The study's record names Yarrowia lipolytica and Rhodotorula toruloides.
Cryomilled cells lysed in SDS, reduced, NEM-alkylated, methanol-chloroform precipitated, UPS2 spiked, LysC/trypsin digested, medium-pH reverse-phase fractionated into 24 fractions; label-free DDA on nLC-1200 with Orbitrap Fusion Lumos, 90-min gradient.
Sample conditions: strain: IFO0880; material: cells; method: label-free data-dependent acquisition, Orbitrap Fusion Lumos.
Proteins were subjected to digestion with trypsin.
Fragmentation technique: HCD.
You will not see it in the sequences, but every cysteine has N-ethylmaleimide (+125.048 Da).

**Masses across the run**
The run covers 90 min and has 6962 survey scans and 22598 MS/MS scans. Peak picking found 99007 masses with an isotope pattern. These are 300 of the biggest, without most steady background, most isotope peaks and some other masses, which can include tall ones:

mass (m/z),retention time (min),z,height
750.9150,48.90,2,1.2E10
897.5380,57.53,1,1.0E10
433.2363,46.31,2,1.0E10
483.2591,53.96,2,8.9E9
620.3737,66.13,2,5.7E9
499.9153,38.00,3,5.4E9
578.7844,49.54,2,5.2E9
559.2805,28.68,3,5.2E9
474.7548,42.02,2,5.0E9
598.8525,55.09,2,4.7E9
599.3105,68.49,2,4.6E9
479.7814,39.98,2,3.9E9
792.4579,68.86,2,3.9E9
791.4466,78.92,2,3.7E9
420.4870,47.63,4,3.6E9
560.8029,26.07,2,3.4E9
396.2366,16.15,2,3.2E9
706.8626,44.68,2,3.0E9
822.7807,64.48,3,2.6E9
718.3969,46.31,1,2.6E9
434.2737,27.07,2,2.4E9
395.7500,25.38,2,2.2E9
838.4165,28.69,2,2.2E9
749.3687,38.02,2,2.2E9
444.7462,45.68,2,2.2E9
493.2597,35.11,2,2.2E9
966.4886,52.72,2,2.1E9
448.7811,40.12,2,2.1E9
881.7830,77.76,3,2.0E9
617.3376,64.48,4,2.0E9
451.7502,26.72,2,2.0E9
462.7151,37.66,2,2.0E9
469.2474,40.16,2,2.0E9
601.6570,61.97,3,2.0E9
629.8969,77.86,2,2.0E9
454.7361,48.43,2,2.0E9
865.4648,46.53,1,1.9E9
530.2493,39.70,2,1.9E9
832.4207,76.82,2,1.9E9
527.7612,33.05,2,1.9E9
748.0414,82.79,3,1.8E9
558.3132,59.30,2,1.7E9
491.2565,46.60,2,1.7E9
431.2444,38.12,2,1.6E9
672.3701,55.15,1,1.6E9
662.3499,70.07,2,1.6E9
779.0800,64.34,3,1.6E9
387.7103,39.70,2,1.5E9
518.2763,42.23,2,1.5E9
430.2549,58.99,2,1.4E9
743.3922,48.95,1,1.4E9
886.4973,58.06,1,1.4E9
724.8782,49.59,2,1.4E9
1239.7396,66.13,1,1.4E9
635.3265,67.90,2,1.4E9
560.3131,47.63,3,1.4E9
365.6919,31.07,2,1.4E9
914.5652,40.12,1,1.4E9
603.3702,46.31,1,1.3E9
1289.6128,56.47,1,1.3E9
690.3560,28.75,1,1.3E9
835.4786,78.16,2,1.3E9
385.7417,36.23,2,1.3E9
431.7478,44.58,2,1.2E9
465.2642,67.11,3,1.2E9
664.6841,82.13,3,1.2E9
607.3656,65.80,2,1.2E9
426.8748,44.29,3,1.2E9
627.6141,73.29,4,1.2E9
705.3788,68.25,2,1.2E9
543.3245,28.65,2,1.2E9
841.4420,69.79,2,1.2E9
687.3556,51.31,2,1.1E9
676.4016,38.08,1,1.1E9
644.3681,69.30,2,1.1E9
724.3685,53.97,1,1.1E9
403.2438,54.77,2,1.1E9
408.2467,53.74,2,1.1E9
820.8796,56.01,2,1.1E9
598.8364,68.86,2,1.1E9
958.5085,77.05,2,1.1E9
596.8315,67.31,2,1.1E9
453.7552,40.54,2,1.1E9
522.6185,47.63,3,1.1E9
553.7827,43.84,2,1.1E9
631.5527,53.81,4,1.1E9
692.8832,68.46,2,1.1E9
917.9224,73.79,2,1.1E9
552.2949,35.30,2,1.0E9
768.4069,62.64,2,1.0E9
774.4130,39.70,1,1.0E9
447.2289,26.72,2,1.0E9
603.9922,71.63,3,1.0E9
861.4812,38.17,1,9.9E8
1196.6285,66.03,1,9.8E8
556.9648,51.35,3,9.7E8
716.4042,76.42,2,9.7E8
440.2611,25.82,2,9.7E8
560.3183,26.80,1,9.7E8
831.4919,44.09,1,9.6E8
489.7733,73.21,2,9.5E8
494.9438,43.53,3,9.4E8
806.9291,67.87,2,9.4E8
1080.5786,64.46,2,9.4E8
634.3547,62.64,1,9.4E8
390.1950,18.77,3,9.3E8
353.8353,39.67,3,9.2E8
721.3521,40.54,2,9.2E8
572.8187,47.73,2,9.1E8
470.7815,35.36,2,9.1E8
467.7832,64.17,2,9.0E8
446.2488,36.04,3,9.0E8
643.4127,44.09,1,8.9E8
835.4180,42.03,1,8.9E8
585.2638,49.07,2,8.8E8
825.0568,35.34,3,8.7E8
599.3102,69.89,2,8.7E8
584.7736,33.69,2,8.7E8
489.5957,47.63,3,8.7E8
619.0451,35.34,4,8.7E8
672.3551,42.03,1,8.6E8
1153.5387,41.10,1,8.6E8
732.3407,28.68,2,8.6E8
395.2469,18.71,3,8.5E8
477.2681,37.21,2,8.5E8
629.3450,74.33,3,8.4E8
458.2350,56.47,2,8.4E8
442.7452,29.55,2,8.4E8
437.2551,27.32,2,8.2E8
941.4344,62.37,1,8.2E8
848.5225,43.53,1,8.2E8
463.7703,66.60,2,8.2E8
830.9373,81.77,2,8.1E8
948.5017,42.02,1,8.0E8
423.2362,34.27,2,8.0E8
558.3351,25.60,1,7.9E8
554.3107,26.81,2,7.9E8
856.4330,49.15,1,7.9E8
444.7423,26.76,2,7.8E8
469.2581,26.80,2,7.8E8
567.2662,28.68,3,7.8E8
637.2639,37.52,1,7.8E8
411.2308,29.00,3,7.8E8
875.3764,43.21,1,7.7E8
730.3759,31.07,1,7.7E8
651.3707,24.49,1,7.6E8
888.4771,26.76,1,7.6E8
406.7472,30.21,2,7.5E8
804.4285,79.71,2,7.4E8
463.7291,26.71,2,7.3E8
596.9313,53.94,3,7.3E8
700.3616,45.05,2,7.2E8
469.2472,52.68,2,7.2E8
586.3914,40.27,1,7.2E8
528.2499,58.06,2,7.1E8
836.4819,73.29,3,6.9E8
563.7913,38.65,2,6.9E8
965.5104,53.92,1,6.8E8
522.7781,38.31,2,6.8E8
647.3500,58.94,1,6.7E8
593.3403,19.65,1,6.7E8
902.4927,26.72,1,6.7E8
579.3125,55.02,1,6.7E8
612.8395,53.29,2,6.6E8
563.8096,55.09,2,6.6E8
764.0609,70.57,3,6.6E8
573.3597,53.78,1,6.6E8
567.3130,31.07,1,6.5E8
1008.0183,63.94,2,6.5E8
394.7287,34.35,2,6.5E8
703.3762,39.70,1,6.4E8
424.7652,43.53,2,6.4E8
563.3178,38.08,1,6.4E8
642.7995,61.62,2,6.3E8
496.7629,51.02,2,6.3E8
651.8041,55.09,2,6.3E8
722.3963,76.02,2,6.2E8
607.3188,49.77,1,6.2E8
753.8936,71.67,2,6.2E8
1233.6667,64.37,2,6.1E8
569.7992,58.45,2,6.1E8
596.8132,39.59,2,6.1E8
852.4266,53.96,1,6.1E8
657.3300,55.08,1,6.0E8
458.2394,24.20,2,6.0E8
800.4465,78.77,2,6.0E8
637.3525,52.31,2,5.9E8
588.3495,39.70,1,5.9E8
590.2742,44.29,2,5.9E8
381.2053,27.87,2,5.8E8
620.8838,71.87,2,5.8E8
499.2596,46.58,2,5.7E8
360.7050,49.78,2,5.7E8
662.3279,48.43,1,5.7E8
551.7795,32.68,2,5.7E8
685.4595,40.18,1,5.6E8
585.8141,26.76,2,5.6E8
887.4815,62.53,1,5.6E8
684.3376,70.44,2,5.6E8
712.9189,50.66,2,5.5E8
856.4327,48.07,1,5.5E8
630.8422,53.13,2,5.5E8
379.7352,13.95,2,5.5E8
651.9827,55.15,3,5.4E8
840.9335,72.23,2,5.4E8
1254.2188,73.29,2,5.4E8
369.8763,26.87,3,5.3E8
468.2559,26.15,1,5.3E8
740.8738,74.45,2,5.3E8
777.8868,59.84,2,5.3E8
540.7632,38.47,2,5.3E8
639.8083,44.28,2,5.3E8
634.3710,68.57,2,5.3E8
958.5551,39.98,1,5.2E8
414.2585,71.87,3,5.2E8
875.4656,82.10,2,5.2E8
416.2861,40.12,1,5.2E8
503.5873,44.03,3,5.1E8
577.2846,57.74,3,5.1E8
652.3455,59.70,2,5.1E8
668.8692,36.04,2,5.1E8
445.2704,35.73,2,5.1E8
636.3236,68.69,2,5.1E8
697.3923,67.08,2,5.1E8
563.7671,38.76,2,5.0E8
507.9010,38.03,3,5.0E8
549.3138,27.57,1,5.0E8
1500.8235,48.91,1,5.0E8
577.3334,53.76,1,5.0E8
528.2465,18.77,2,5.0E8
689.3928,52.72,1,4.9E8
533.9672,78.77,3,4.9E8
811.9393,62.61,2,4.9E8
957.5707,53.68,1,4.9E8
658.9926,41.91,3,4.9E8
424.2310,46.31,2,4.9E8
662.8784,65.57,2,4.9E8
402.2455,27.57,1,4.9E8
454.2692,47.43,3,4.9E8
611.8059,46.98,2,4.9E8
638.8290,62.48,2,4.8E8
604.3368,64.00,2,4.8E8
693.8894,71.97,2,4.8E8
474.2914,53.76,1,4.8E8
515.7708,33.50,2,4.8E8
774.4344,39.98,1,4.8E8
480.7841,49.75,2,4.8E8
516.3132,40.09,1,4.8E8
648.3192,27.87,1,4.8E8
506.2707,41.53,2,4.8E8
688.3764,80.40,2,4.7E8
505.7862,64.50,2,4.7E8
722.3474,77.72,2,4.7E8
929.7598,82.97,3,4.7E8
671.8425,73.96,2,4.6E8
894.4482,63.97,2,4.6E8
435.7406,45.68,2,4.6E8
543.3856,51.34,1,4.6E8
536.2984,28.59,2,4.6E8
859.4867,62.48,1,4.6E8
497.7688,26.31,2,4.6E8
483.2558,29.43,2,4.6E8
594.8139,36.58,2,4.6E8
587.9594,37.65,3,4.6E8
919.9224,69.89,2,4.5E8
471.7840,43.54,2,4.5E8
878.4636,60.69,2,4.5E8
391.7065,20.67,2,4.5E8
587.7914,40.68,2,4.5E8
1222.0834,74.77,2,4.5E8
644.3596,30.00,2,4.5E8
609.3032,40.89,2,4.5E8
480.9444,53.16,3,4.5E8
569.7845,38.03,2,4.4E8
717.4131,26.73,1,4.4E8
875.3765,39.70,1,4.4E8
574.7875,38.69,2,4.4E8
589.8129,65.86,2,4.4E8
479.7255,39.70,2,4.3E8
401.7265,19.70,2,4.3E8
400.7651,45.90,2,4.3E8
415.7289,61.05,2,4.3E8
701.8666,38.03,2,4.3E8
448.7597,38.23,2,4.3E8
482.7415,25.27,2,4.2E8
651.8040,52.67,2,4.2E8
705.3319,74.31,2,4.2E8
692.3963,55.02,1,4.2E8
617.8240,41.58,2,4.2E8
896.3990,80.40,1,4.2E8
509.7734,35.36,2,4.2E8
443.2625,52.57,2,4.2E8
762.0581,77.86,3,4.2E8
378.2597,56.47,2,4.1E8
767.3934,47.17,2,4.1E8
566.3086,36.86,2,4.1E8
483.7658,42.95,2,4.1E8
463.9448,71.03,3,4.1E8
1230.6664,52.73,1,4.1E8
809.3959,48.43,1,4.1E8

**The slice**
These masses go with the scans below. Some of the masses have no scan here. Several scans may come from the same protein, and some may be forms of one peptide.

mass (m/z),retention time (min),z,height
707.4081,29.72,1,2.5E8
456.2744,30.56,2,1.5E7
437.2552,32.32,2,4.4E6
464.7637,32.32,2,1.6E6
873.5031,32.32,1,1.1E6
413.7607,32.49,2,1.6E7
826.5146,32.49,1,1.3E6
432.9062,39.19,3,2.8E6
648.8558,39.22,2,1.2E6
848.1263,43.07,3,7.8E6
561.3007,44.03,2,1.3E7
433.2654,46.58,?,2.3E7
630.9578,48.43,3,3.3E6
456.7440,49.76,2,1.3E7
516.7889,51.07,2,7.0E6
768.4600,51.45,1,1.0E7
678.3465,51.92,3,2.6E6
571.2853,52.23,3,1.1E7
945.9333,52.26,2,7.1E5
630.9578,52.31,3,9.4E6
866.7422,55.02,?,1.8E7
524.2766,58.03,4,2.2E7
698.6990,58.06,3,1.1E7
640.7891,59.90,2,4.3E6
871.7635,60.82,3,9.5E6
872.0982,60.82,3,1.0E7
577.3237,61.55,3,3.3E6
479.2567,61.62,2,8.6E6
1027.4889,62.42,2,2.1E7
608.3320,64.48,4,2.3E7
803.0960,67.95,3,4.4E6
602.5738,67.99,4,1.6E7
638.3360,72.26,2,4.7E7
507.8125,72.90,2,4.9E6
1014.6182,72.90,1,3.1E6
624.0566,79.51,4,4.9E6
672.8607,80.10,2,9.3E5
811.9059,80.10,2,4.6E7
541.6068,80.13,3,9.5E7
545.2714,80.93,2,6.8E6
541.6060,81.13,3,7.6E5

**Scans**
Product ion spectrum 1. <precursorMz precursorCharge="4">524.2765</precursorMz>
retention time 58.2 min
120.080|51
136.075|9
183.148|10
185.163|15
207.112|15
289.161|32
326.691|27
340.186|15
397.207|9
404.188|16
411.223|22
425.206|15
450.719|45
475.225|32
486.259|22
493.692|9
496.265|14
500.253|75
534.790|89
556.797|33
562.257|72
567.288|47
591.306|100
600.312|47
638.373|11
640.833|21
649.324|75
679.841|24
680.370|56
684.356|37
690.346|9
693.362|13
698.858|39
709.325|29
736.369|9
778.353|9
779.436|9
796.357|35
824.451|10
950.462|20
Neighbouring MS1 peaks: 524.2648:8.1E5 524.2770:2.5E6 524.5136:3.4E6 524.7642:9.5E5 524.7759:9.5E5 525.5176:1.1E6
Peptide call: EAIRDIVNDPFWHRPTK
Estimated confidence: 90%
Ions assigned: Imm-F (120.080); y7(2+) (486.259); y8(2+) (534.790); b5-H2O (567.288); y5 (638.373); y10(2+) (649.324); b6-H2O (680.370); y11-NH3(2+) (690.346); y11(2+) (698.858); b7-H2O (779.436); y6 (824.451)

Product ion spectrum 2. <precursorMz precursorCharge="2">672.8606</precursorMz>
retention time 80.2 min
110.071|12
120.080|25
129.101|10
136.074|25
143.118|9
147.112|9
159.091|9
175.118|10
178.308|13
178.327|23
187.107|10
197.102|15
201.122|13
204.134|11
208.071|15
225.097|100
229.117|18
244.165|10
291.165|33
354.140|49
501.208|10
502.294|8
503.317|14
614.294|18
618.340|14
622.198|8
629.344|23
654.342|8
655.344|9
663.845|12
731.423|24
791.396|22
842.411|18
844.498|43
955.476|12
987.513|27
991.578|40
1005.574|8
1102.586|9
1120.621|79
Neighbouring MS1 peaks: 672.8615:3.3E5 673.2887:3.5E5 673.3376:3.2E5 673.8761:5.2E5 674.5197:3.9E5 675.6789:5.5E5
Peptide call: SHEFLLDIVSGK
Estimated confidence: 99%
Ions assigned: Imm-H (110.071); Imm-F (120.080); y1-H2O (129.101); y1 (147.112); y2-NH3 (187.107); a2 (197.102); LD-CO internal (201.122); y2 (204.134); b2 (225.097); LD internal (229.117); y3 (291.165); b3 (354.140); b4 (501.208); y5 (503.317); b5 (614.294); y6 (618.340); y11(2+) (629.344); prec-H2O(2+) (663.845); y7 (731.423); b7 (842.411); y8 (844.498); b8 (955.476); y9 (991.578); y10 (1120.621)

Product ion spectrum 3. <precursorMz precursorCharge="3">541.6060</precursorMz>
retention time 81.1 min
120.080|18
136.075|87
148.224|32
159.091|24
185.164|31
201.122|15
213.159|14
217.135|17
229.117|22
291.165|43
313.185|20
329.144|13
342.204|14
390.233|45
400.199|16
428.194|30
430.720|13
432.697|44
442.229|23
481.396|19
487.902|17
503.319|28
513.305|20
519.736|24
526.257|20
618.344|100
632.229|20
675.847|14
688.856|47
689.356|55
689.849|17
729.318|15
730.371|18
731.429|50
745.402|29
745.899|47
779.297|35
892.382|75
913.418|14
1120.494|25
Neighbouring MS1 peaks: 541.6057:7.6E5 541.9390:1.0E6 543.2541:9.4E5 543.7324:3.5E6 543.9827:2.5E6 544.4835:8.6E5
Relative to scan 2, this peptide measures about 278.09 Da heavier. The peaks in common include scan 2's y3, y5, y6 and y7. Shifted by that mass: that scan's b3 to 632.229 (b5 here), b4 to 779.297 (b6 here), b5 to 892.382 (b7 here), b7 to 1120.494 (b9 here).
Peptide call: YDSHEFLLDIVSGK
Estimated confidence: 99%
Ions assigned: Imm-F (120.080); Imm-Y (136.075); IV-CO internal (185.164); LD-CO internal (201.122); IV internal (213.159); LD internal (229.117); y3 (291.165); LLD internal (342.204); y4 (390.233); y5 (503.319); y6 (618.344); b5 (632.229); y13(2+) (730.371); y7 (731.429); b6 (779.297); b7 (892.382); b9 (1120.494)

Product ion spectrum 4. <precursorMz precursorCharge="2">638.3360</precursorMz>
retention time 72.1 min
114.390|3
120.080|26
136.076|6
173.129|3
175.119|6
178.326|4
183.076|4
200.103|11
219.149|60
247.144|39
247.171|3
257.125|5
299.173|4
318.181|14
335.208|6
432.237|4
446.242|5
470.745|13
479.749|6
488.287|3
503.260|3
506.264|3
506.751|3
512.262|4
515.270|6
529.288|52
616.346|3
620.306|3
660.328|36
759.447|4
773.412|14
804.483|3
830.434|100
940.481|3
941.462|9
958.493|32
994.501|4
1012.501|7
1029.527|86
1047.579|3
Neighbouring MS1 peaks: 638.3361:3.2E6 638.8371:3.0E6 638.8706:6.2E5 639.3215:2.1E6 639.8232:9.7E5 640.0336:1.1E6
Peptide call: FVAQGLMPAWR
Estimated confidence: 99%
Ions assigned: Imm-F (120.080); y1 (175.119); AQ internal (200.103); a2 (219.149); b2 (247.144); AQG internal (257.125); VAQ internal (299.173); b3 (318.181); y3 (432.237); b4 (446.242); y8(2+) (479.749); b5 (503.260); y9-NH3(2+) (506.751); y4-NH3 (512.262); y9(2+) (515.270); y4 (529.288); b6 (616.346); y5 (660.328); y6 (773.412); y7 (830.434); y8-NH3 (941.462); y8 (958.493); y9-NH3 (1012.501); y9 (1029.527)

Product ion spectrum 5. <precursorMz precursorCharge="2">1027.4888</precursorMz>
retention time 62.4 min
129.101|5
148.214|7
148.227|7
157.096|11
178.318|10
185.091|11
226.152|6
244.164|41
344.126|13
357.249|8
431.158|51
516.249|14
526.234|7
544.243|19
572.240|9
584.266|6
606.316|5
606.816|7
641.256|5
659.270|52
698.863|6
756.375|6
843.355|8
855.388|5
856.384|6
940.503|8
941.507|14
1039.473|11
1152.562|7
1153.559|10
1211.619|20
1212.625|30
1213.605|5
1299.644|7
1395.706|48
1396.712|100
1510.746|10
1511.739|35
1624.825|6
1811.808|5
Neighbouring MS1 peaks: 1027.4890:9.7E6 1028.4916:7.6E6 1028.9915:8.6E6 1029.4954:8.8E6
Peptide call: SPMDIDPSPSSPNSGIDIPK
Estimated confidence: 90%
Ions assigned: y1-H2O (129.101); a2 (157.096); b2 (185.091); y2-H2O (226.152); y2 (244.164); PMD internal (344.126); y3 (357.249); b4 (431.158); a5 (516.249); b5-H2O (526.234); b5 (544.243); PMDID internal (572.240); PNSGID internal (584.266); y12(2+) (606.316); y12(2+) 13C (606.816); b6-H2O (641.256); b6 (659.270); b8 (843.355); y9 (940.503); y12 (1211.619); y12 13C (1212.625); y14 (1395.706); y15 (1510.746)

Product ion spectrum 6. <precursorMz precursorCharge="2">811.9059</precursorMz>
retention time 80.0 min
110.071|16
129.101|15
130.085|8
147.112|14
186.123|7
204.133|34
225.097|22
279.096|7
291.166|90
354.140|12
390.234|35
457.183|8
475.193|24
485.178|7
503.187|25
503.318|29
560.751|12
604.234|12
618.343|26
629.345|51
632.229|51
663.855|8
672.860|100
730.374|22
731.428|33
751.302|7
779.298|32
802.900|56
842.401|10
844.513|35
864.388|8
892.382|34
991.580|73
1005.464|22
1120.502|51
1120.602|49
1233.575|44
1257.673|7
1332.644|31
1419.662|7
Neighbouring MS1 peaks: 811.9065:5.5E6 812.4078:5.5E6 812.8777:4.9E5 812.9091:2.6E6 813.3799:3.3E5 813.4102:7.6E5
The same neutral mass as scan 3, in a different charge state. The peaks in common include scan 3's b7, b9, y3, y4, y5, y6, y7 and y13(2+).
Peptide call: YDSHEFLLDIVSGK
Estimated confidence: 99%
Ions assigned: Imm-H (110.071); y1-H2O (129.101); y1-NH3 (130.085); y1 (147.112); y2-H2O (186.123); y2 (204.133); SH internal (225.097); b2 (279.096); y3 (291.166); SHE internal (354.140); y4 (390.234); a4 (475.193); b4-H2O (485.178); b4 (503.187); y5 (503.318); b9(2+) (560.751); a5 (604.234); y6 (618.343); y11(2+) (629.345); b5 (632.229); y12-H2O(2+) (663.855); y12(2+) (672.860); y13(2+) (730.374); y7 (731.428); a6 (751.302); b6 (779.298); prec-H2O(2+) (802.900); y8 (844.513); a7 (864.388); b7 (892.382); y9 (991.580); b8 (1005.464); b9 (1120.502); b10 (1233.575); y11 (1257.673); b11 (1332.644)

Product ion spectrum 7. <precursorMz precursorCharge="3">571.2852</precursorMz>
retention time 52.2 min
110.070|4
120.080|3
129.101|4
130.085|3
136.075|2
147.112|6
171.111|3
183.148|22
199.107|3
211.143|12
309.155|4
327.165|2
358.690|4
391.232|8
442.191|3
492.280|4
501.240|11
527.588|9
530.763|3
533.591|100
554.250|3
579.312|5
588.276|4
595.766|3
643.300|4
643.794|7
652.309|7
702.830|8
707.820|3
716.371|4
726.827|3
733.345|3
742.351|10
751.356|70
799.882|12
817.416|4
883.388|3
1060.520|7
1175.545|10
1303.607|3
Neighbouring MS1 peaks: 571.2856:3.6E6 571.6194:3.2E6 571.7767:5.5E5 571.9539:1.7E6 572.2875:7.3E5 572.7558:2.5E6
Peptide call: LPPTQN[Deamidated]GWTHSTPFK
Estimated confidence: 99%
Ions assigned: Imm-H (110.070); Imm-F (120.080); y1-H2O (129.101); y1-NH3 (130.085); y1 (147.112); PT-CO internal (171.111); a2 (183.148); PT internal (199.107); b2 (211.143); PTQ-H2O internal (309.155); PTQ internal (327.165); y6(2+) (358.690); y3 (391.232); PTQN[Deamidated] internal (442.191); y4 (492.280); y13(3+) (501.240); y9(2+) (530.763); y14(3+) (533.591); y5 (579.312); y10(2+) (588.276); y11-H2O(2+) (643.300); y11-NH3(2+) (643.794); y11(2+) (652.309); y12(2+) (702.830); y6 (716.371); y13-H2O(2+) (742.351); y13(2+) (751.356); y14(2+) (799.882); y7 (817.416); y9 (1060.520); y10 (1175.545); y11 (1303.607)

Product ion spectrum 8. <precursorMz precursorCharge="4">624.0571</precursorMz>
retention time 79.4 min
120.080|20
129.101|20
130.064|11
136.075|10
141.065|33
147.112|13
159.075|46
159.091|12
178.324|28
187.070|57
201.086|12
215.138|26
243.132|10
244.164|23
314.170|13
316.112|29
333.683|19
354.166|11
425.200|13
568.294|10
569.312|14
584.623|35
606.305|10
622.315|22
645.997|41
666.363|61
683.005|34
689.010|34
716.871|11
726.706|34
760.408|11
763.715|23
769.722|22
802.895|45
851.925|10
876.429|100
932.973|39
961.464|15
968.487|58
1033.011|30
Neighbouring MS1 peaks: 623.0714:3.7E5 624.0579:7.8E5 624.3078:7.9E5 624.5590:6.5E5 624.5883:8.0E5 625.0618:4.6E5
Peptide call: GEELEALFGDHVDWTKPPPMPK
Estimated confidence: 99%
Ions assigned: Imm-F (120.080); y1-H2O (129.101); y1 (147.112); a2 (159.075); Imm-W (159.091); b2 (187.070); EA internal (201.086); EL-CO internal (215.138); EL internal (243.132); y2 (244.164); LEA internal (314.170); b3 (316.112); y6(2+) (333.683); y5 (569.312); y15(3+) (584.623); y16(3+) (622.315); y17(3+) (645.997); y6 (666.363); y18(3+) (689.010); y12(2+) (716.871); y19(3+) (726.706); y20(3+) (769.722); y14(2+) (802.895); y15(2+) (876.429); y16(2+) (932.973); y17(2+) (968.487); y18(2+) (1033.011)

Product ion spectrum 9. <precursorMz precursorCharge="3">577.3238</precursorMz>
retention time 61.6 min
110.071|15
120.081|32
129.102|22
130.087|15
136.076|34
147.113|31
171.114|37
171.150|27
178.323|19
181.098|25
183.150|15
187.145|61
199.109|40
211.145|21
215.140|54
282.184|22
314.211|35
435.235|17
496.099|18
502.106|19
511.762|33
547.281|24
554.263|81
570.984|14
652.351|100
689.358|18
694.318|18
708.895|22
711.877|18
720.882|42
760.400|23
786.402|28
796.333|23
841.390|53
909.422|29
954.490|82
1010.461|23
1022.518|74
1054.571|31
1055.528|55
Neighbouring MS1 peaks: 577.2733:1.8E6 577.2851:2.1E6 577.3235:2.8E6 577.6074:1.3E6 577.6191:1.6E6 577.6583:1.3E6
Peptide call: TLVLPLAPQASETHPR
Estimated confidence: 85%
Ions assigned: Imm-H (110.071); a2 (187.145); b2 (215.140); PLA internal (282.184); b3 (314.211); y9(2+) (511.762); y10(2+) (547.281); y12(2+) (652.351); y13(2+) (708.895); y9 (1022.518)

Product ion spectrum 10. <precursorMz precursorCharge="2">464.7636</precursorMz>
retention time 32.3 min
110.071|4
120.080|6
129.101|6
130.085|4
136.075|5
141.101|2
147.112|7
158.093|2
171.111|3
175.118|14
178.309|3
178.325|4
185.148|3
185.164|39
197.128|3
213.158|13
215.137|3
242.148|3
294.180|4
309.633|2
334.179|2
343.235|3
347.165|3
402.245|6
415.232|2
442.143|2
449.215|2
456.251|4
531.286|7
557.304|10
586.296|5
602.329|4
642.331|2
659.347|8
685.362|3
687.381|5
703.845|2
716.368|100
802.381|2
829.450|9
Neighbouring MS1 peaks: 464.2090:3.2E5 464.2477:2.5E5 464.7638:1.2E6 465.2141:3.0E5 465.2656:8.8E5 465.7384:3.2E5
Peptide call: VLGGAEGGLR
Estimated confidence: 99%
Ions assigned: y1-NH3 (158.093); LG internal (171.111); y1 (175.118); a2 (185.164); b2 (213.158); y4 (402.245); y9(2+) (415.232); prec-NH3(2+) (456.251); y5 (531.286); y6 (602.329); y7 (659.347); y8 (716.368); y9 (829.450)

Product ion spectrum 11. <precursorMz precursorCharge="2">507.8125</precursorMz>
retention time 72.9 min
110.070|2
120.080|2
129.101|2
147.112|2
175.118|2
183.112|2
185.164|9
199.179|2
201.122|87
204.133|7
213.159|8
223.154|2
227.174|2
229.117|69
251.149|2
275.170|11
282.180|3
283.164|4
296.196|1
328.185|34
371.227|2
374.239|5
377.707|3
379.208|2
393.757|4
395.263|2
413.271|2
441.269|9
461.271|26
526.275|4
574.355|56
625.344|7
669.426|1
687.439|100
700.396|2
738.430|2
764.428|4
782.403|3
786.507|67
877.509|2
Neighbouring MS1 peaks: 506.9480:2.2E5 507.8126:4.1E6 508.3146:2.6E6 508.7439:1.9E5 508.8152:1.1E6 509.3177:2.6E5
Peptide call: DLVLLSVAGK
Estimated confidence: 99%
Ions assigned: y1-H2O (129.101); y1 (147.112); LV-CO internal (185.164); LL-CO internal (199.179); a2 (201.122); y2 (204.133); LV internal (213.159); LL internal (227.174); b2 (229.117); y3 (275.170); b3 (328.185); LSVA internal (371.227); y4 (374.239); y8(2+) (393.757); b4 (441.269); y5 (461.271); y6 (574.355); y7-H2O (669.426); y7 (687.439); y8 (786.507)

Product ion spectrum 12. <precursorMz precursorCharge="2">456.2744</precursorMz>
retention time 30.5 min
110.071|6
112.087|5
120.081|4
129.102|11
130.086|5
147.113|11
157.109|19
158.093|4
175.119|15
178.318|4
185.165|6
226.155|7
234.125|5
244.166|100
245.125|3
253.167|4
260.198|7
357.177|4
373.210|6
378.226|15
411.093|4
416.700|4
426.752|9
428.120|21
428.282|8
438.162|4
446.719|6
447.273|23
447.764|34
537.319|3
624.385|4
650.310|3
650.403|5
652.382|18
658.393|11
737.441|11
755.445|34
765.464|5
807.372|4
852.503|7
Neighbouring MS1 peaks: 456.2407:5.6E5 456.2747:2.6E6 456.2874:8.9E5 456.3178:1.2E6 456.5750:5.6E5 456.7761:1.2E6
Peptide call: no confident match

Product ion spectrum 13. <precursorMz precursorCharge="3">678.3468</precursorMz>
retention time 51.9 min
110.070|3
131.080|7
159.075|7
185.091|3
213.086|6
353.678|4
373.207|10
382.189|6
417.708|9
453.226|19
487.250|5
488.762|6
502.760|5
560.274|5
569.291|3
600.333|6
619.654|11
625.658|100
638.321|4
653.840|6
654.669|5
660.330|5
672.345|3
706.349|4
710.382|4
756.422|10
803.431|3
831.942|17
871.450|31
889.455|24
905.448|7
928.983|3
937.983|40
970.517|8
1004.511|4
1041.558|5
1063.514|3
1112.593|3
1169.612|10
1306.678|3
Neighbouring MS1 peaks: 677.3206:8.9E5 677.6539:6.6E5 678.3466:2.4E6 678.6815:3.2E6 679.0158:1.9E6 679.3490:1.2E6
Peptide call: ASPDGSVLHGAAVDGVINPEK
Estimated confidence: 99%
Ions assigned: Imm-H (110.070); a2 (131.080); b2 (159.075); SP internal (185.091); PD internal (213.086); y3 (373.207); y4 (487.250); PDGSVL internal (569.291); y5 (600.333); y19(3+) (625.658); y13(2+) (653.840); y20(3+) (654.669); prec-H2O(3+) (672.345); y14(2+) (710.382); y7 (756.422); y16(2+) (803.431); y17(2+) (831.942); y8 (871.450); y18(2+) (889.455); y19-H2O(2+) (928.983); y19(2+) (937.983); y9 (970.517); y10 (1041.558); b12 (1063.514); y11 (1112.593); y12 (1169.612); y13 (1306.678)

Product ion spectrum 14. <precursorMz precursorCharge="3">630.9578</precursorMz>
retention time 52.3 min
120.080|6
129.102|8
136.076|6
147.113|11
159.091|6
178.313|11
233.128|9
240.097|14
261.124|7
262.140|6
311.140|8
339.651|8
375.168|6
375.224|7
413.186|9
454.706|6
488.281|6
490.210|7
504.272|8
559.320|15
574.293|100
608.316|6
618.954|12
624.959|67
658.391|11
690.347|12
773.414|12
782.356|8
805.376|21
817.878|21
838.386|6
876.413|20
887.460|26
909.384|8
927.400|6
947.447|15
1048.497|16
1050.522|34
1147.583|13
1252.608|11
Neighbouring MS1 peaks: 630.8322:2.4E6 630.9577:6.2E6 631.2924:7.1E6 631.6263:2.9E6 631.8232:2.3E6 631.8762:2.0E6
Peptide call: QQASSHGFTAADWELDK
Estimated confidence: 99%
Ions assigned: Imm-F (120.080); y1-H2O (129.102); y1 (147.113); Imm-W (159.091); b2-NH3 (240.097); y2 (262.140); b3-NH3 (311.140); b7-H2O(2+) (339.651); y3 (375.224); b8-H2O(2+) (413.186); y4 (504.272); prec-H2O(3+) (624.959); y5 (690.347); y14(2+) (782.356); y6 (805.376); y15(2+) (817.878); y7 (876.413); b9-NH3 (927.400); y8 (947.447); y9 (1048.497)
Probable second peptide in the scan: IPYNDVAALER (2+), giving y4 (488.281); y5 (559.320); y6 (658.391); y7 (773.414); y8 (887.460); y9 (1050.522); y10 (1147.583)

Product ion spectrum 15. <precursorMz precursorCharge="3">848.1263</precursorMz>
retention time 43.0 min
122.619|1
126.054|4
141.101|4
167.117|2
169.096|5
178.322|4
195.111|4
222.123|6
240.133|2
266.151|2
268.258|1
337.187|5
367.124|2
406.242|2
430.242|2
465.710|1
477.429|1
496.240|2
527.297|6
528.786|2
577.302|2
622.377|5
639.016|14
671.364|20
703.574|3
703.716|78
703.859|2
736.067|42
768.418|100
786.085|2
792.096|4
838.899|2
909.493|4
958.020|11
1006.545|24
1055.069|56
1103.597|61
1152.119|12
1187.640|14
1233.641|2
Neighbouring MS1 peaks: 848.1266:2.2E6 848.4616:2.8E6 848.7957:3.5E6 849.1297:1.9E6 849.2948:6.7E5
Peptide call: APAPPPPPPASNRAPAPPPPPPAPGAR
Estimated confidence: 90%
Ions assigned: a2 (141.101); PP-CO internal (167.117); b2 (169.096); PP internal (195.111); b3-H2O (222.123); b3 (240.133); PAP internal (266.151); b4 (337.187); y9(2+) (430.242); y11(2+) (527.297); y24(3+) (768.418); y25(3+) (792.096); y19(2+) (909.493); y20(2+) (958.020); y21(2+) (1006.545); y22(2+) (1055.069); y23(2+) (1103.597); y24(2+) (1152.119); y25(2+) (1187.640); b13-NH3 (1233.641)

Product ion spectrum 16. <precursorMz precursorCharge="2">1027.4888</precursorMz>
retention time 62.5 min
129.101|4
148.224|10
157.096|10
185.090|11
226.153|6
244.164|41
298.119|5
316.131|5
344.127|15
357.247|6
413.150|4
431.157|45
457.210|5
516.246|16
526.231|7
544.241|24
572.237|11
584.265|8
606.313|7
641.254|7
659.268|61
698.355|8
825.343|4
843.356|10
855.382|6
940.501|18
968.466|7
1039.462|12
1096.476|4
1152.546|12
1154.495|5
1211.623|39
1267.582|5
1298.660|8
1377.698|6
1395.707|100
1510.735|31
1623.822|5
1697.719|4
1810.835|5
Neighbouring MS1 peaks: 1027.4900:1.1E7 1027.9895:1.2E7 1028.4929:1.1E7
Same precursor as scan 5 and at about the same time. Recurring here: scan 5's b8, y2, y3, y9, y12, y12(2+), y14 and y15.
Peptide call: SPMDIDPSPSSPNSGIDIPK
Estimated confidence: 99%
Ions assigned: y1-H2O (129.101); a2 (157.096); b2 (185.090); y2-H2O (226.153); y2 (244.164); b3-H2O (298.119); b3 (316.131); PMD internal (344.127); y3 (357.247); b4-H2O (413.150); b4 (431.157); PMDI internal (457.210); a5 (516.246); b5-H2O (526.231); b5 (544.241); PMDID internal (572.237); PNSGID internal (584.265); y12(2+) (606.313); b6-H2O (641.254); b6 (659.268); y14(2+) (698.355); b8-H2O (825.343); b8 (843.356); y9 (940.501); b11-H2O (1096.476); y12 (1211.623); y13 (1298.660); y14-H2O (1377.698); y14 (1395.707); y15 (1510.735); y16 (1623.822); b17 (1697.719); b18 (1810.835)

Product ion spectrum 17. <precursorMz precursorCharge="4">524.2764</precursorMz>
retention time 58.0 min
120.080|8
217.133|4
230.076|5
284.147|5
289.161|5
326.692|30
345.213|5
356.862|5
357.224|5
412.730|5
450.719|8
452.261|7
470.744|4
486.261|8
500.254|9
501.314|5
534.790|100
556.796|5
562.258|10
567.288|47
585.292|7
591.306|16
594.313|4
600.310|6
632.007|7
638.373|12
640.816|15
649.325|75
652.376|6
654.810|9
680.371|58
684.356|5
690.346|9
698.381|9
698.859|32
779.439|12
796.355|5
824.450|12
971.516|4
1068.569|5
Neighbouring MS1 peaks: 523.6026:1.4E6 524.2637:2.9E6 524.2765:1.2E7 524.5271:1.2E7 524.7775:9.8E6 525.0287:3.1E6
The same precursor as scan 1 and at about the same time. Recurring here: that scan's y5, y6, y7(2+), y8(2+), y10(2+) and y11(2+).
Peptide call: EAIRDIVNDPFWHRPTK
Estimated confidence: 99%
Ions assigned: Imm-F (120.080); ND internal (230.076); b5-H2O(2+) (284.147); y3 (345.213); y8(3+) (356.862); y6(2+) (412.730); b4-H2O (452.261); y7(2+) (486.261); y4 (501.314); y8(2+) (534.790); b5-H2O (567.288); y14(3+) (594.313); y15(3+) (632.007); y5 (638.373); y10-NH3(2+) (640.816); y10(2+) (649.325); b6-H2O (680.371); y11-NH3(2+) (690.346); b6 (698.381); y11(2+) (698.859); b7-H2O (779.439); y6 (824.450); y7 (971.516); y8 (1068.569)

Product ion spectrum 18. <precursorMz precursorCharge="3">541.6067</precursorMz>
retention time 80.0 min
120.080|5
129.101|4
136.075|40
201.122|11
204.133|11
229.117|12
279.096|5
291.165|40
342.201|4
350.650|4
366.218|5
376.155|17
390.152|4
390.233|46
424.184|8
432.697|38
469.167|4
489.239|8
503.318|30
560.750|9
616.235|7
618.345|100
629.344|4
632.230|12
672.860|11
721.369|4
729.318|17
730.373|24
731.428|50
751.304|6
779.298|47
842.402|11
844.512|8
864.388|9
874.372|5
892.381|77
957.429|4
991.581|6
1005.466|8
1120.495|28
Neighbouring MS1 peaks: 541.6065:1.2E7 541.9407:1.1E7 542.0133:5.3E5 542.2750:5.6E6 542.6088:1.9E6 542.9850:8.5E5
The same neutral mass as scan 6, in a different charge state and at about the same time. The peaks in common include scan 6's y5, y6, y7, y8, y9, y11(2+), y12(2+) and y13(2+).
Peptide call: YDSHEFLLDIVSGK
Estimated confidence: 99%
Ions assigned: Imm-F (120.080); y1-H2O (129.101); Imm-Y (136.075); LD-CO internal (201.122); y2 (204.133); LD internal (229.117); b2 (279.096); y3 (291.165); LLD internal (342.201); y7(2+) (366.218); b6(2+) (390.152); y4 (390.233); DSHE internal (469.167); y5 (503.318); b9(2+) (560.750); y6 (618.345); y11(2+) (629.344); b5 (632.230); y12(2+) (672.860); y13-H2O(2+) (721.369); y13(2+) (730.373); y7 (731.428); a6 (751.304); b6 (779.298); y8 (844.512); a7 (864.388); b7-H2O (874.372); b7 (892.381); y9 (991.581); b8 (1005.466); b9 (1120.495)

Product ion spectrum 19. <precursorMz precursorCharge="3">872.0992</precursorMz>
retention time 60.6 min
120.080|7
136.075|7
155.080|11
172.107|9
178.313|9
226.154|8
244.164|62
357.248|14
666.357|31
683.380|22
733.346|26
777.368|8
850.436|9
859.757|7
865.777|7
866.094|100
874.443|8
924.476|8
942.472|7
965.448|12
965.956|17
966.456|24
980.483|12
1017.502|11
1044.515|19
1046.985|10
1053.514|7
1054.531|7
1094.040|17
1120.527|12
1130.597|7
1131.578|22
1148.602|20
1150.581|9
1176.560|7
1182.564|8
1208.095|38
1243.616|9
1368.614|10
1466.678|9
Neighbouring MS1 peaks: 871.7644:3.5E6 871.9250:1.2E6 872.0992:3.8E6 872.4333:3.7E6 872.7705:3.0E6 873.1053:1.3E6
Peptide call: QADIVRPPPSSPGEEEQEYFLPK isolated at M+1
Estimated confidence: 90%
Ions assigned: Imm-F (120.080); Imm-Y (136.075); PG internal (155.080); a2 (172.107); y2-H2O (226.154); y2 (244.164); y3 (357.248); b6-NH3 (666.357); b6 (683.380); y12(2+) (733.346); prec-NH3(3+) (866.094); y7 (924.476); b18-NH3(2+) (965.448); y17(2+) (965.956); y17(2+) 13C (966.456); y8 (1053.514); b11-H2O (1130.597); b11-NH3 (1131.578); b11 (1148.602); b21-H2O(2+) (1176.560); y9 (1182.564); y11 (1368.614)

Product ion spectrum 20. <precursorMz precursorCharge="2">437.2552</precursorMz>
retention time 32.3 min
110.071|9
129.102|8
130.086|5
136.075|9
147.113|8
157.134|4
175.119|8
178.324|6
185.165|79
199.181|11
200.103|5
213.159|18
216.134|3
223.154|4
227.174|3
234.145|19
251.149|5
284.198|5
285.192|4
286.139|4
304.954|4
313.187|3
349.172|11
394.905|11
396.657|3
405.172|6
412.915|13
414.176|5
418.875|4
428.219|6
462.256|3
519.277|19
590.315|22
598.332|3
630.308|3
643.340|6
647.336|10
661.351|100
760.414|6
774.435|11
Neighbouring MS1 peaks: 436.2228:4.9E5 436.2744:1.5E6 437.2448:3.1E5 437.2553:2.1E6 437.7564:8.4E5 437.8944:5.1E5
Peptide call: VIAAGLDSK
Estimated confidence: 99%
Ions assigned: y1-H2O (129.102); y1-NH3 (130.086); y1 (147.113); a2 (185.165); AAG internal (200.103); b2 (213.159); y2-H2O (216.134); y2 (234.145); b3 (284.198); GLD internal (286.139); IAAG internal (313.187); y3 (349.172); y4 (462.256); y5 (519.277); y6 (590.315); y7-H2O (643.340); y7 (661.351); y8 (774.435)

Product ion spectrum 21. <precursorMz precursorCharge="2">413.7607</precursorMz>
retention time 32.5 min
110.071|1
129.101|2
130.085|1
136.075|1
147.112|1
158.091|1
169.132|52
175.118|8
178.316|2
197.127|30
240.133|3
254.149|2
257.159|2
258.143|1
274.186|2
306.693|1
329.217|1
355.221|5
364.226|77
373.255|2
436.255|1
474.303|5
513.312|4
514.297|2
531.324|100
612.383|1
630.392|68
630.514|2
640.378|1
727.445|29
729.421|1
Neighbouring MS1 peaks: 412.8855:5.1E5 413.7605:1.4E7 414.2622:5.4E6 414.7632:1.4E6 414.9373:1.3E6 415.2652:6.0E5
Peptide call: VPVGTVVR
Estimated confidence: 99%
Ions assigned: y1-NH3 (158.091); a2 (169.132); y1 (175.118); b2 (197.127); VGT-H2O internal (240.133); PVG internal (254.149); y2-NH3 (257.159); VGT internal (258.143); y2 (274.186); y6-H2O(2+) (306.693); y7-H2O(2+) (355.221); y7(2+) (364.226); y3 (373.255); b5-H2O (436.255); y4 (474.303); y5-H2O (513.312); y5-NH3 (514.297); y5 (531.324); y6-H2O (612.383); y6 (630.392); y7 (727.445)

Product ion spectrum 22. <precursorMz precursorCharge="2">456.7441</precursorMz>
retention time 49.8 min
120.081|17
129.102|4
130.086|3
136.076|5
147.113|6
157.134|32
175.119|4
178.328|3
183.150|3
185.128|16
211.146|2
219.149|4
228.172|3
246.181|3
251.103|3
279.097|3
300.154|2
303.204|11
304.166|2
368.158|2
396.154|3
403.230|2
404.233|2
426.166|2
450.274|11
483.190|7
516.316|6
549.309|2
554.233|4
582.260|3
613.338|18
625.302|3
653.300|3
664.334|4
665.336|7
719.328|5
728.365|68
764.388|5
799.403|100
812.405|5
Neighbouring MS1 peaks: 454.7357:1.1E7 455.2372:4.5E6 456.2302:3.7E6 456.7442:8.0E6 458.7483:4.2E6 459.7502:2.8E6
Peptide call: IADYFGVK
Estimated confidence: 99%
Ions assigned: Imm-F (120.081); y1-H2O (129.102); y1-NH3 (130.086); Imm-Y (136.076); y1 (147.113); a2 (157.134); b2 (185.128); y2-H2O (228.172); y2 (246.181); DY-CO internal (251.103); DY internal (279.097); b3 (300.154); y3 (303.204); FGV internal (304.166); DYF internal (426.166); y4 (450.274); DYFG internal (483.190); y5 (613.338); y6 (728.365); y7 (799.403)

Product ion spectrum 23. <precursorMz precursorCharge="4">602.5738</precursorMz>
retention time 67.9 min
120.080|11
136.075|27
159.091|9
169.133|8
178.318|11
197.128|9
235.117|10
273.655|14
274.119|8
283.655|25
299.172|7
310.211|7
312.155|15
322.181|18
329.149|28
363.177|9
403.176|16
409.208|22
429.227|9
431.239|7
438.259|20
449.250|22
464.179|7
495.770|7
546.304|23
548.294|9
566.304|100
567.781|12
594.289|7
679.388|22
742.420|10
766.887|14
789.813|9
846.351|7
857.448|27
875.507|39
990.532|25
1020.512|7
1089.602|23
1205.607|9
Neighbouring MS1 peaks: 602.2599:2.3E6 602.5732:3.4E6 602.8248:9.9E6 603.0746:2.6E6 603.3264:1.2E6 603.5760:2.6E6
Peptide call: PHTLPPVDYNAIVDPVIPAGHGK
Estimated confidence: 99%
Ions assigned: Imm-Y (136.075); PV-CO internal (169.133); PV internal (197.128); b2 (235.117); b5(2+) (273.655); y6(2+) (283.655); NAI internal (299.172); PVI internal (310.211); PVD internal (312.155); b6(2+) (322.181); PAGH internal (363.177); PPVD internal (409.208); b8(2+) (429.227); b4-H2O (431.239); y9(2+) (438.259); b4 (449.250); DYNA internal (464.179); y10(2+) (495.770); b5 (546.304); y6 (566.304); b10(2+) (567.781); b11-H2O(2+) (594.289); y7 (679.388); b7 (742.420); b14(2+) (766.887); b8 (857.448); y9 (875.507); y10 (990.532); b9 (1020.512); y11 (1089.602)

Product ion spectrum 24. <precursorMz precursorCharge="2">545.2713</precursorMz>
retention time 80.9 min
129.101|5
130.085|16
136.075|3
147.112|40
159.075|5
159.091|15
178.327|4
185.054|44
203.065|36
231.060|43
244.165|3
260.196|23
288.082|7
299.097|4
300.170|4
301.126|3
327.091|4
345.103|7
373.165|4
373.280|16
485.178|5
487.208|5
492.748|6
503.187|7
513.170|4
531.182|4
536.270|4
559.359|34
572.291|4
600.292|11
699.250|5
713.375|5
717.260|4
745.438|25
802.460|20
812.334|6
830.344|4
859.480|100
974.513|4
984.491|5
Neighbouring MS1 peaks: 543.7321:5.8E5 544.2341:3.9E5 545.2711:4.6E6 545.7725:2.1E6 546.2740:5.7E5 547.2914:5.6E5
Peptide call: DDGGWWLIK
Estimated confidence: 99%
Ions assigned: y1-H2O (129.101); y1-NH3 (130.085); y1 (147.112); Imm-W (159.091); a2 (203.065); b2 (231.060); y2 (260.196); b3 (288.082); WL internal (300.170); GGW internal (301.126); b4-H2O (327.091); b4 (345.103); WW internal (373.165); y3 (373.280); GGWW internal (487.208); a5 (503.187); b5-H2O (513.170); b5 (531.182); prec-H2O(2+) (536.270); y4 (559.359); b6-H2O (699.250); b6 (717.260); y5 (745.438); y6 (802.460); b7-H2O (812.334); b7 (830.344); y7 (859.480); y8 (974.513)

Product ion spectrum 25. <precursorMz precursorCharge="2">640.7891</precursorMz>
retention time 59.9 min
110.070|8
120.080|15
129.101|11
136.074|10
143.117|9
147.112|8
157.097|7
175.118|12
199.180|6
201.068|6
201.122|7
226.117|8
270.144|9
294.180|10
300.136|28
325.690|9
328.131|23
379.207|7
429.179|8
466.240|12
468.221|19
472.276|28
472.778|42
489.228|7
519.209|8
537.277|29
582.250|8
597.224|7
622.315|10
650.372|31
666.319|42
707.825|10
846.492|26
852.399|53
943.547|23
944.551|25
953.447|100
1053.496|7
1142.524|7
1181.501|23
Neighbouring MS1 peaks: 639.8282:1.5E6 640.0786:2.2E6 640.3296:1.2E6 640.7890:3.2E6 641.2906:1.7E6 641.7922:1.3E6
Peptide call: VCTWEASGFR
Estimated confidence: 99%
Ions assigned: Imm-F (120.080); y1 (175.118); a2 (300.136); b2 (328.131); y3 (379.207); b3 (429.179); y4 (466.240); y8-H2O(2+) (468.221); y5 (537.277); y9-H2O(2+) (582.250); y6 (666.319); y7 (852.399); y8 (953.447); y9 (1181.501)

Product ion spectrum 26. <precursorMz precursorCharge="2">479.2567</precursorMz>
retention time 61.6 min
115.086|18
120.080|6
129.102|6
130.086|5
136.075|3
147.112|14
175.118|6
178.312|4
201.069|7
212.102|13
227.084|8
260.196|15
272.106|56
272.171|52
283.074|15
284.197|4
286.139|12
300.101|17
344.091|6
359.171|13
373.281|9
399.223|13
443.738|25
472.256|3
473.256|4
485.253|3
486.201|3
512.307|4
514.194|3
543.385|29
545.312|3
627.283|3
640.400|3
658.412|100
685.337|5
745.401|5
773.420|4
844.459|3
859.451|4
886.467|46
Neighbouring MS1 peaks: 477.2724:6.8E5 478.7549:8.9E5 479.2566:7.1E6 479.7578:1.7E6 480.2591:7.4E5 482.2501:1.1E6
Peptide call: not identified

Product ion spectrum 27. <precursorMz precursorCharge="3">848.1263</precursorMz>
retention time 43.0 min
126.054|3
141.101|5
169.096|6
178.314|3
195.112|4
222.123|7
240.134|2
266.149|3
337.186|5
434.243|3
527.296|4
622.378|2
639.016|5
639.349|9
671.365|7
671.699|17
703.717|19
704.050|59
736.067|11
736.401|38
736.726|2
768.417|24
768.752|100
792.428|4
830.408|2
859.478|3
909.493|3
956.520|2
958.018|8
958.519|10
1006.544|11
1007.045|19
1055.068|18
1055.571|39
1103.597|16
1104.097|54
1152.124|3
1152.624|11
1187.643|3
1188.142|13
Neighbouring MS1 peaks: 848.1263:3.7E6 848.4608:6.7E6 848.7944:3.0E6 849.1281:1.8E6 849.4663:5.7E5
Same precursor as scan 15 and at about the same time. Recurring here: that scan's y19(2+), y20(2+), y21(2+), y22(2+), y23(2+), y24(2+), y24(3+) and y25(2+).
Peptide call: APAPPPPPPASNRAPAPPPPPPAPGAR
Estimated confidence: 90%
Ions assigned: a2 (141.101); b2 (169.096); b3-H2O (222.123); b3 (240.134); PAP internal (266.149); b4 (337.186); b5 (434.243); y11(2+) (527.296); y24(3+) (768.417); y9 (859.478); y19(2+) (909.493); y20(2+) (958.018); y20(2+) 13C (958.519); y21(2+) (1006.544); y21(2+) 13C (1007.045); y22(2+) (1055.068); y22(2+) 13C (1055.571); y23(2+) (1103.597); y24(2+) (1152.124); y25(2+) (1187.643)

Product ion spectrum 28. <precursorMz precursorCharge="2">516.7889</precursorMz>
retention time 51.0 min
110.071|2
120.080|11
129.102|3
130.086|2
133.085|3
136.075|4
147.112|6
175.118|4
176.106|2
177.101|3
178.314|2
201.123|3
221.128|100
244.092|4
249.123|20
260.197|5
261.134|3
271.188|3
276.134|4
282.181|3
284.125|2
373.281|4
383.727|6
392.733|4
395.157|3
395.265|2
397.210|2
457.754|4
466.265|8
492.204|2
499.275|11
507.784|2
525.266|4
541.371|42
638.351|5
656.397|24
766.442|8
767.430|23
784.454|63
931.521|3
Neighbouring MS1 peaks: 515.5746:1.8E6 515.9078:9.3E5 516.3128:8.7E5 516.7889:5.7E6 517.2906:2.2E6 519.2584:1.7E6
Peptide call: TFQDPALLK
Estimated confidence: 99%
Ions assigned: Imm-F (120.080); y1-H2O (129.102); y1-NH3 (130.086); y1 (147.112); a2 (221.128); QD internal (244.092); b2 (249.123); y2 (260.197); y5(2+) (271.188); FQ internal (276.134); PAL internal (282.181); DPA internal (284.125); y3 (373.281); y7-H2O(2+) (383.727); y7(2+) (392.733); PALL internal (395.265); DPAL internal (397.210); y8-NH3(2+) (457.754); y8(2+) (466.265); b4 (492.204); prec-H2O(2+) (507.784); y5 (541.371); y6 (656.397); y7-H2O (766.442); y7-NH3 (767.430); y7 (784.454); y8 (931.521)

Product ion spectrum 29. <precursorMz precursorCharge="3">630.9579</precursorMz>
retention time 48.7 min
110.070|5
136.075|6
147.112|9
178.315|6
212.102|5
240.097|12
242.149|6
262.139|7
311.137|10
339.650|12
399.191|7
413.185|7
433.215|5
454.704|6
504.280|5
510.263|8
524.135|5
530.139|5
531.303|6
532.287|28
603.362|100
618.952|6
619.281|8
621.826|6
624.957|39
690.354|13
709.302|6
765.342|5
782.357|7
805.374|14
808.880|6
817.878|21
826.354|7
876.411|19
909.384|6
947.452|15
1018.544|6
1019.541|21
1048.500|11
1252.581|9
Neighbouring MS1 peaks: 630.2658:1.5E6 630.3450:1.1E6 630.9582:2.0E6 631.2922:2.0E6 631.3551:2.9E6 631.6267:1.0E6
Same precursor as scan 14, but 4 min earlier. Recurring here: scan 14's y2, y5, y6, y7, y8, y9, y14(2+) and y15(2+).
Peptide call: QQASSHGFTAADWELDK
Estimated confidence: 99%
Ions assigned: Imm-H (110.070); y1 (147.112); b2-NH3 (240.097); y2 (262.139); b3-NH3 (311.137); b7-H2O(2+) (339.650); b8-H2O(2+) (413.185); prec-H2O(3+) (624.957); y5 (690.354); y14(2+) (782.357); y6 (805.374); y15-H2O(2+) (808.880); y15(2+) (817.878); b8-NH3 (826.354); y7 (876.411); y8 (947.452); y9 (1048.500); y11 (1252.581)

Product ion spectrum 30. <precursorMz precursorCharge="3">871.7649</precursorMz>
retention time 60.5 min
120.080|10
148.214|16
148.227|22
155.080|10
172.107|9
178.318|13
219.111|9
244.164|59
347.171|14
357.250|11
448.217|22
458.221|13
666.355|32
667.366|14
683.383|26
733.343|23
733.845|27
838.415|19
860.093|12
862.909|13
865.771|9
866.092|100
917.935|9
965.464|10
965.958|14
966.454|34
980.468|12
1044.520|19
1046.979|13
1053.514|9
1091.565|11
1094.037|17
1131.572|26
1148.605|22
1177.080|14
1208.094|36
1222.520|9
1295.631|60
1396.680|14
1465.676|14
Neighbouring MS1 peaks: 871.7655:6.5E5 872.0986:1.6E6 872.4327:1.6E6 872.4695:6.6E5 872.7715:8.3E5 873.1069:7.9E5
Peptide call: QADIVRPPPSSPGEEEQEYFLPK
Estimated confidence: 60%
Ions assigned: Imm-F (120.080); PG internal (155.080); a2 (172.107); y2 (244.164); y3 (357.250); b6-NH3 (666.355); b6 (683.383); y12(2+) (733.343); y12(2+) 13C (733.845); prec-H2O(3+) (865.771); prec-NH3(3+) (866.092); b18-NH3(2+) (965.464); y17(2+) (965.958); b19-NH3(2+) (1046.979); y8 (1053.514); b11-NH3 (1131.572); b11 (1148.605); y12 (1465.676)

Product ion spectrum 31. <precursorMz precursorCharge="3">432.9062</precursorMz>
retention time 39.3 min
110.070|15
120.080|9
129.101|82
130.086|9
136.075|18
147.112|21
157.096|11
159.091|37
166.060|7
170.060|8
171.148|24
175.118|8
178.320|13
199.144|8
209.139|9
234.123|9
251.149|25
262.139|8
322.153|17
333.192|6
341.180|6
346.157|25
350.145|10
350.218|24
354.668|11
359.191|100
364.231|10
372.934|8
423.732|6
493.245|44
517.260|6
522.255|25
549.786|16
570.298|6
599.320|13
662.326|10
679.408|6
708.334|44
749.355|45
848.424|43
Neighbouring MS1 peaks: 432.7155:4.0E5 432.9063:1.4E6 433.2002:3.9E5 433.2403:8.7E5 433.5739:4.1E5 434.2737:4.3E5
Peptide call: VVLHVSGGQSWK
Estimated confidence: 99%
Ions assigned: Imm-H (110.070); y1-H2O (129.101); y1-NH3 (130.086); y1 (147.112); Imm-W (159.091); a2 (171.148); b2 (199.144); y2 (333.192); VLH internal (350.218); y9(2+) (493.245); y10(2+) (549.786); y11(2+) (599.320); y6 (662.326); y7 (749.355); y8 (848.424)

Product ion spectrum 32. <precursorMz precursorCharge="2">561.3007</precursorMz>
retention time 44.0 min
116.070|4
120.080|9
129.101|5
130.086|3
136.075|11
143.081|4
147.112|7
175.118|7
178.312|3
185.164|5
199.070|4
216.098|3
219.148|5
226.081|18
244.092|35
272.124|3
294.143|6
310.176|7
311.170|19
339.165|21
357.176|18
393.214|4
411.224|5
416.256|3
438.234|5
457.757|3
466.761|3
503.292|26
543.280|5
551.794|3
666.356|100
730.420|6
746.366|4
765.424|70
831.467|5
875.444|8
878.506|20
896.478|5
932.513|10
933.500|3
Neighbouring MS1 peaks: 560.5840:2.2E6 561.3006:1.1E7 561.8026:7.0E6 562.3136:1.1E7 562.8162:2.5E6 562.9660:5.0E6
Peptide call: ENIVYSQLR
Estimated confidence: 99%
Ions assigned: Imm-Y (136.075); y1 (175.118); a2 (216.098); b2-H2O (226.081); b2 (244.092); b3-H2O (339.165); b3 (357.176); y3 (416.256); b4-H2O (438.234); y4 (503.292); y5 (666.356); y6 (765.424); y7 (878.506)

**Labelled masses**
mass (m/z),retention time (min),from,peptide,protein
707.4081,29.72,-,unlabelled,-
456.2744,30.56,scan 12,unlabelled,-
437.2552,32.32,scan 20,VIAAGLDSK,Uncharacterized protein (A0A0K3CDS1)
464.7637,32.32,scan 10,VLGGAEGGLR,RHTO0S01e03708g1_1 (A0A061ALL8)
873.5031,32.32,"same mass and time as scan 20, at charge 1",VIAAGLDSK,Uncharacterized protein (A0A0K3CDS1)
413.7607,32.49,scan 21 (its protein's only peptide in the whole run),VPVGTVVR,RHTO0S10e00254g1_1 (A0A061BA68) (rests on one peptide)
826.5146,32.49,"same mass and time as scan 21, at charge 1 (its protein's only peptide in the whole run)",VPVGTVVR,RHTO0S10e00254g1_1 (A0A061BA68) (rests on one peptide)
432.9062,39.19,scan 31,VVLHVSGGQSWK,Uncharacterized protein (A0A0K3CDS1)
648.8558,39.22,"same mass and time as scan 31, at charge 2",VVLHVSGGQSWK,Uncharacterized protein (A0A0K3CDS1)
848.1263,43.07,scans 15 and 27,APAPPPPPPASNRAPAPPPPPPAPGAR,P-loop containing nucleoside triphosphate hydrolase protein (A0A2T0A4V6)
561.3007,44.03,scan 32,ENIVYSQLR,P-loop containing nucleoside triphosphate hydrolase protein (A0A2T0A4V6)
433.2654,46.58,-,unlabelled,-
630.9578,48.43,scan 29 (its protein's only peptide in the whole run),QQASSHGFTAADWELDK,MFS general substrate transporter (A0A2T0ADX8) (rests on one peptide)
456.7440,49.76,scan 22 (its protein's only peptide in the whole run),IADYFGVK,BY PROTMAP: gi|472588021|gb|EMS25517.1| NAD dependent oxidoreductase [Rhodosporidium toruloides NP11] gi|647401475|emb|CDR47738.1| RHTO0S15e01354g1_1 [Rhodosporidium toruloides] (A0A0K3CHW3) (rests on one peptide)
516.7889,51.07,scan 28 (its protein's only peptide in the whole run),TFQDPALLK,DNA-directed RNA polymerase subunit (A0A2T0ABY2) (rests on one peptide)
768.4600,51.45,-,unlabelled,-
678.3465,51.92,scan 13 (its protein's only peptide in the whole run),ASPDGSVLHGAAVDGVINPEK,RHTO0S11e00804g1_1 (A0A061BC73) (rests on one peptide)
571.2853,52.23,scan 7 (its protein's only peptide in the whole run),LPPTQN[Deamidated]GWTHSTPFK,Phenazine biosynthesis PhzC/PhzF family protein (A0A0K3CHR1) (rests on one peptide)
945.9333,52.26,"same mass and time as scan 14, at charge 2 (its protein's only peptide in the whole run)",QQASSHGFTAADWELDK,MFS general substrate transporter (A0A2T0ADX8) (rests on one peptide)
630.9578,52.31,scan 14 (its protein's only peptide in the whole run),QQASSHGFTAADWELDK,MFS general substrate transporter (A0A2T0ADX8) (rests on one peptide)
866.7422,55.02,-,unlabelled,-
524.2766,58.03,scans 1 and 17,EAIRDIVNDPFWHRPTK,Uncharacterized protein (A0A0K3CH52)
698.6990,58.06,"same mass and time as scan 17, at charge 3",EAIRDIVNDPFWHRPTK,Uncharacterized protein (A0A0K3CH52)
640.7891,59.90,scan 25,VCTWEASGFR,RHTO0S01e03708g1_1 (A0A061ALL8)
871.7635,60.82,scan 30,QADIVRPPPSSPGEEEQEYFLPK (uncertain),"Uncharacterized protein (A0A2T0A7K0), if the peptide is right"
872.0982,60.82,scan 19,QADIVRPPPSSPGEEEQEYFLPK isolated at M+1,Uncharacterized protein (A0A2T0A7K0)
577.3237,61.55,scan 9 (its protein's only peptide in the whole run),TLVLPLAPQASETHPR,BY PROTMAP: gi|342319338|gb|EGU11287.1| Alpha-ketoglutarate-dependent sulfonate dioxygenase [Rhodotorula glutinis ATCC 204091] (A0A0K3CB48) (rests on one peptide)
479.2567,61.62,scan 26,unlabelled,-
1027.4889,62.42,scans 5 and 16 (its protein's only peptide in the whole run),SPMDIDPSPSSPNSGIDIPK,BY PROTMAP: gi|472587165|gb|EMS24664.1| zinc metalloprotease [Rhodosporidium toruloides NP11] gi|647394648|emb|CDR35881.1| RHTO0S01e09296g1_1 [Rhodosporidium toruloides] (A0A0K3CA83) (rests on one peptide)
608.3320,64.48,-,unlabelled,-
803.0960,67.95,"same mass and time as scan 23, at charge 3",PHTLPPVDYNAIVDPVIPAGHGK,Uncharacterized protein (A0A0K3CH52)
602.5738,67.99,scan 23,PHTLPPVDYNAIVDPVIPAGHGK,Uncharacterized protein (A0A0K3CH52)
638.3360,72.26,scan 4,FVAQGLMPAWR,Uncharacterized protein (A0A2T0A7K0)
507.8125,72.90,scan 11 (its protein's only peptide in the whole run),DLVLLSVAGK,Proteophosphoglycan ppg4 (A0A2T0A9C5) (rests on one peptide)
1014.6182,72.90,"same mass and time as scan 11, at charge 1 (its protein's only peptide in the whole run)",DLVLLSVAGK,Proteophosphoglycan ppg4 (A0A2T0A9C5) (rests on one peptide)
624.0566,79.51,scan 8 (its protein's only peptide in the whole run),GEELEALFGDHVDWTKPPPMPK,YL1 nuclear protein-domain containing protein (A0A0K3CK03) (rests on one peptide)
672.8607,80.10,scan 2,SHEFLLDIVSGK,Uncharacterized protein (A0A0K3CDS1)
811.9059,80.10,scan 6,YDSHEFLLDIVSGK,Uncharacterized protein (A0A0K3CDS1)
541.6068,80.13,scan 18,YDSHEFLLDIVSGK,Uncharacterized protein (A0A0K3CDS1)
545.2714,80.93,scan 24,DDGGWWLIK,P-loop containing nucleoside triphosphate hydrolase protein (A0A2T0A4V6)
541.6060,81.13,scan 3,YDSHEFLLDIVSGK,Uncharacterized protein (A0A0K3CDS1)

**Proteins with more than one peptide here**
- Scans 1, 17 and 23: 2 peptides of Uncharacterized protein (FGENESH: predicted gene_4.153, A0A0K3CH52). These scans cover residues 2-24 and 130-146 of its 236 residues.
- Scans 2, 3, 6, 18, 20 and 31: 4 peptides of Uncharacterized protein (FGENESH: predicted gene_5.106, A0A0K3CDS1). These scans cover residues 1127-1135, 1337-1350 and 1409-1420 of its 1559 residues.
- Scans 4 and 19: 2 peptides of Uncharacterized protein (AAT19DRAFT_15463, A0A2T0A7K0). These scans cover residues 210-232 and 296-306 of its 721 residues. Scan 30 may belong here too.
- Scans 10 and 25: 2 peptides of RHTO0S01e03708g1_1 (RHTO0S_01e03708g, A0A061ALL8). These scans cover residues 292-301 and 354-363 of its 443 residues.
- Scans 15, 24, 27 and 32: 3 peptides of P-loop containing nucleoside triphosphate hydrolase protein (AAT19DRAFT_15801, A0A2T0A4V6). These scans cover residues 762-770, 1100-1108 and 1274-1300 of its 1392 residues.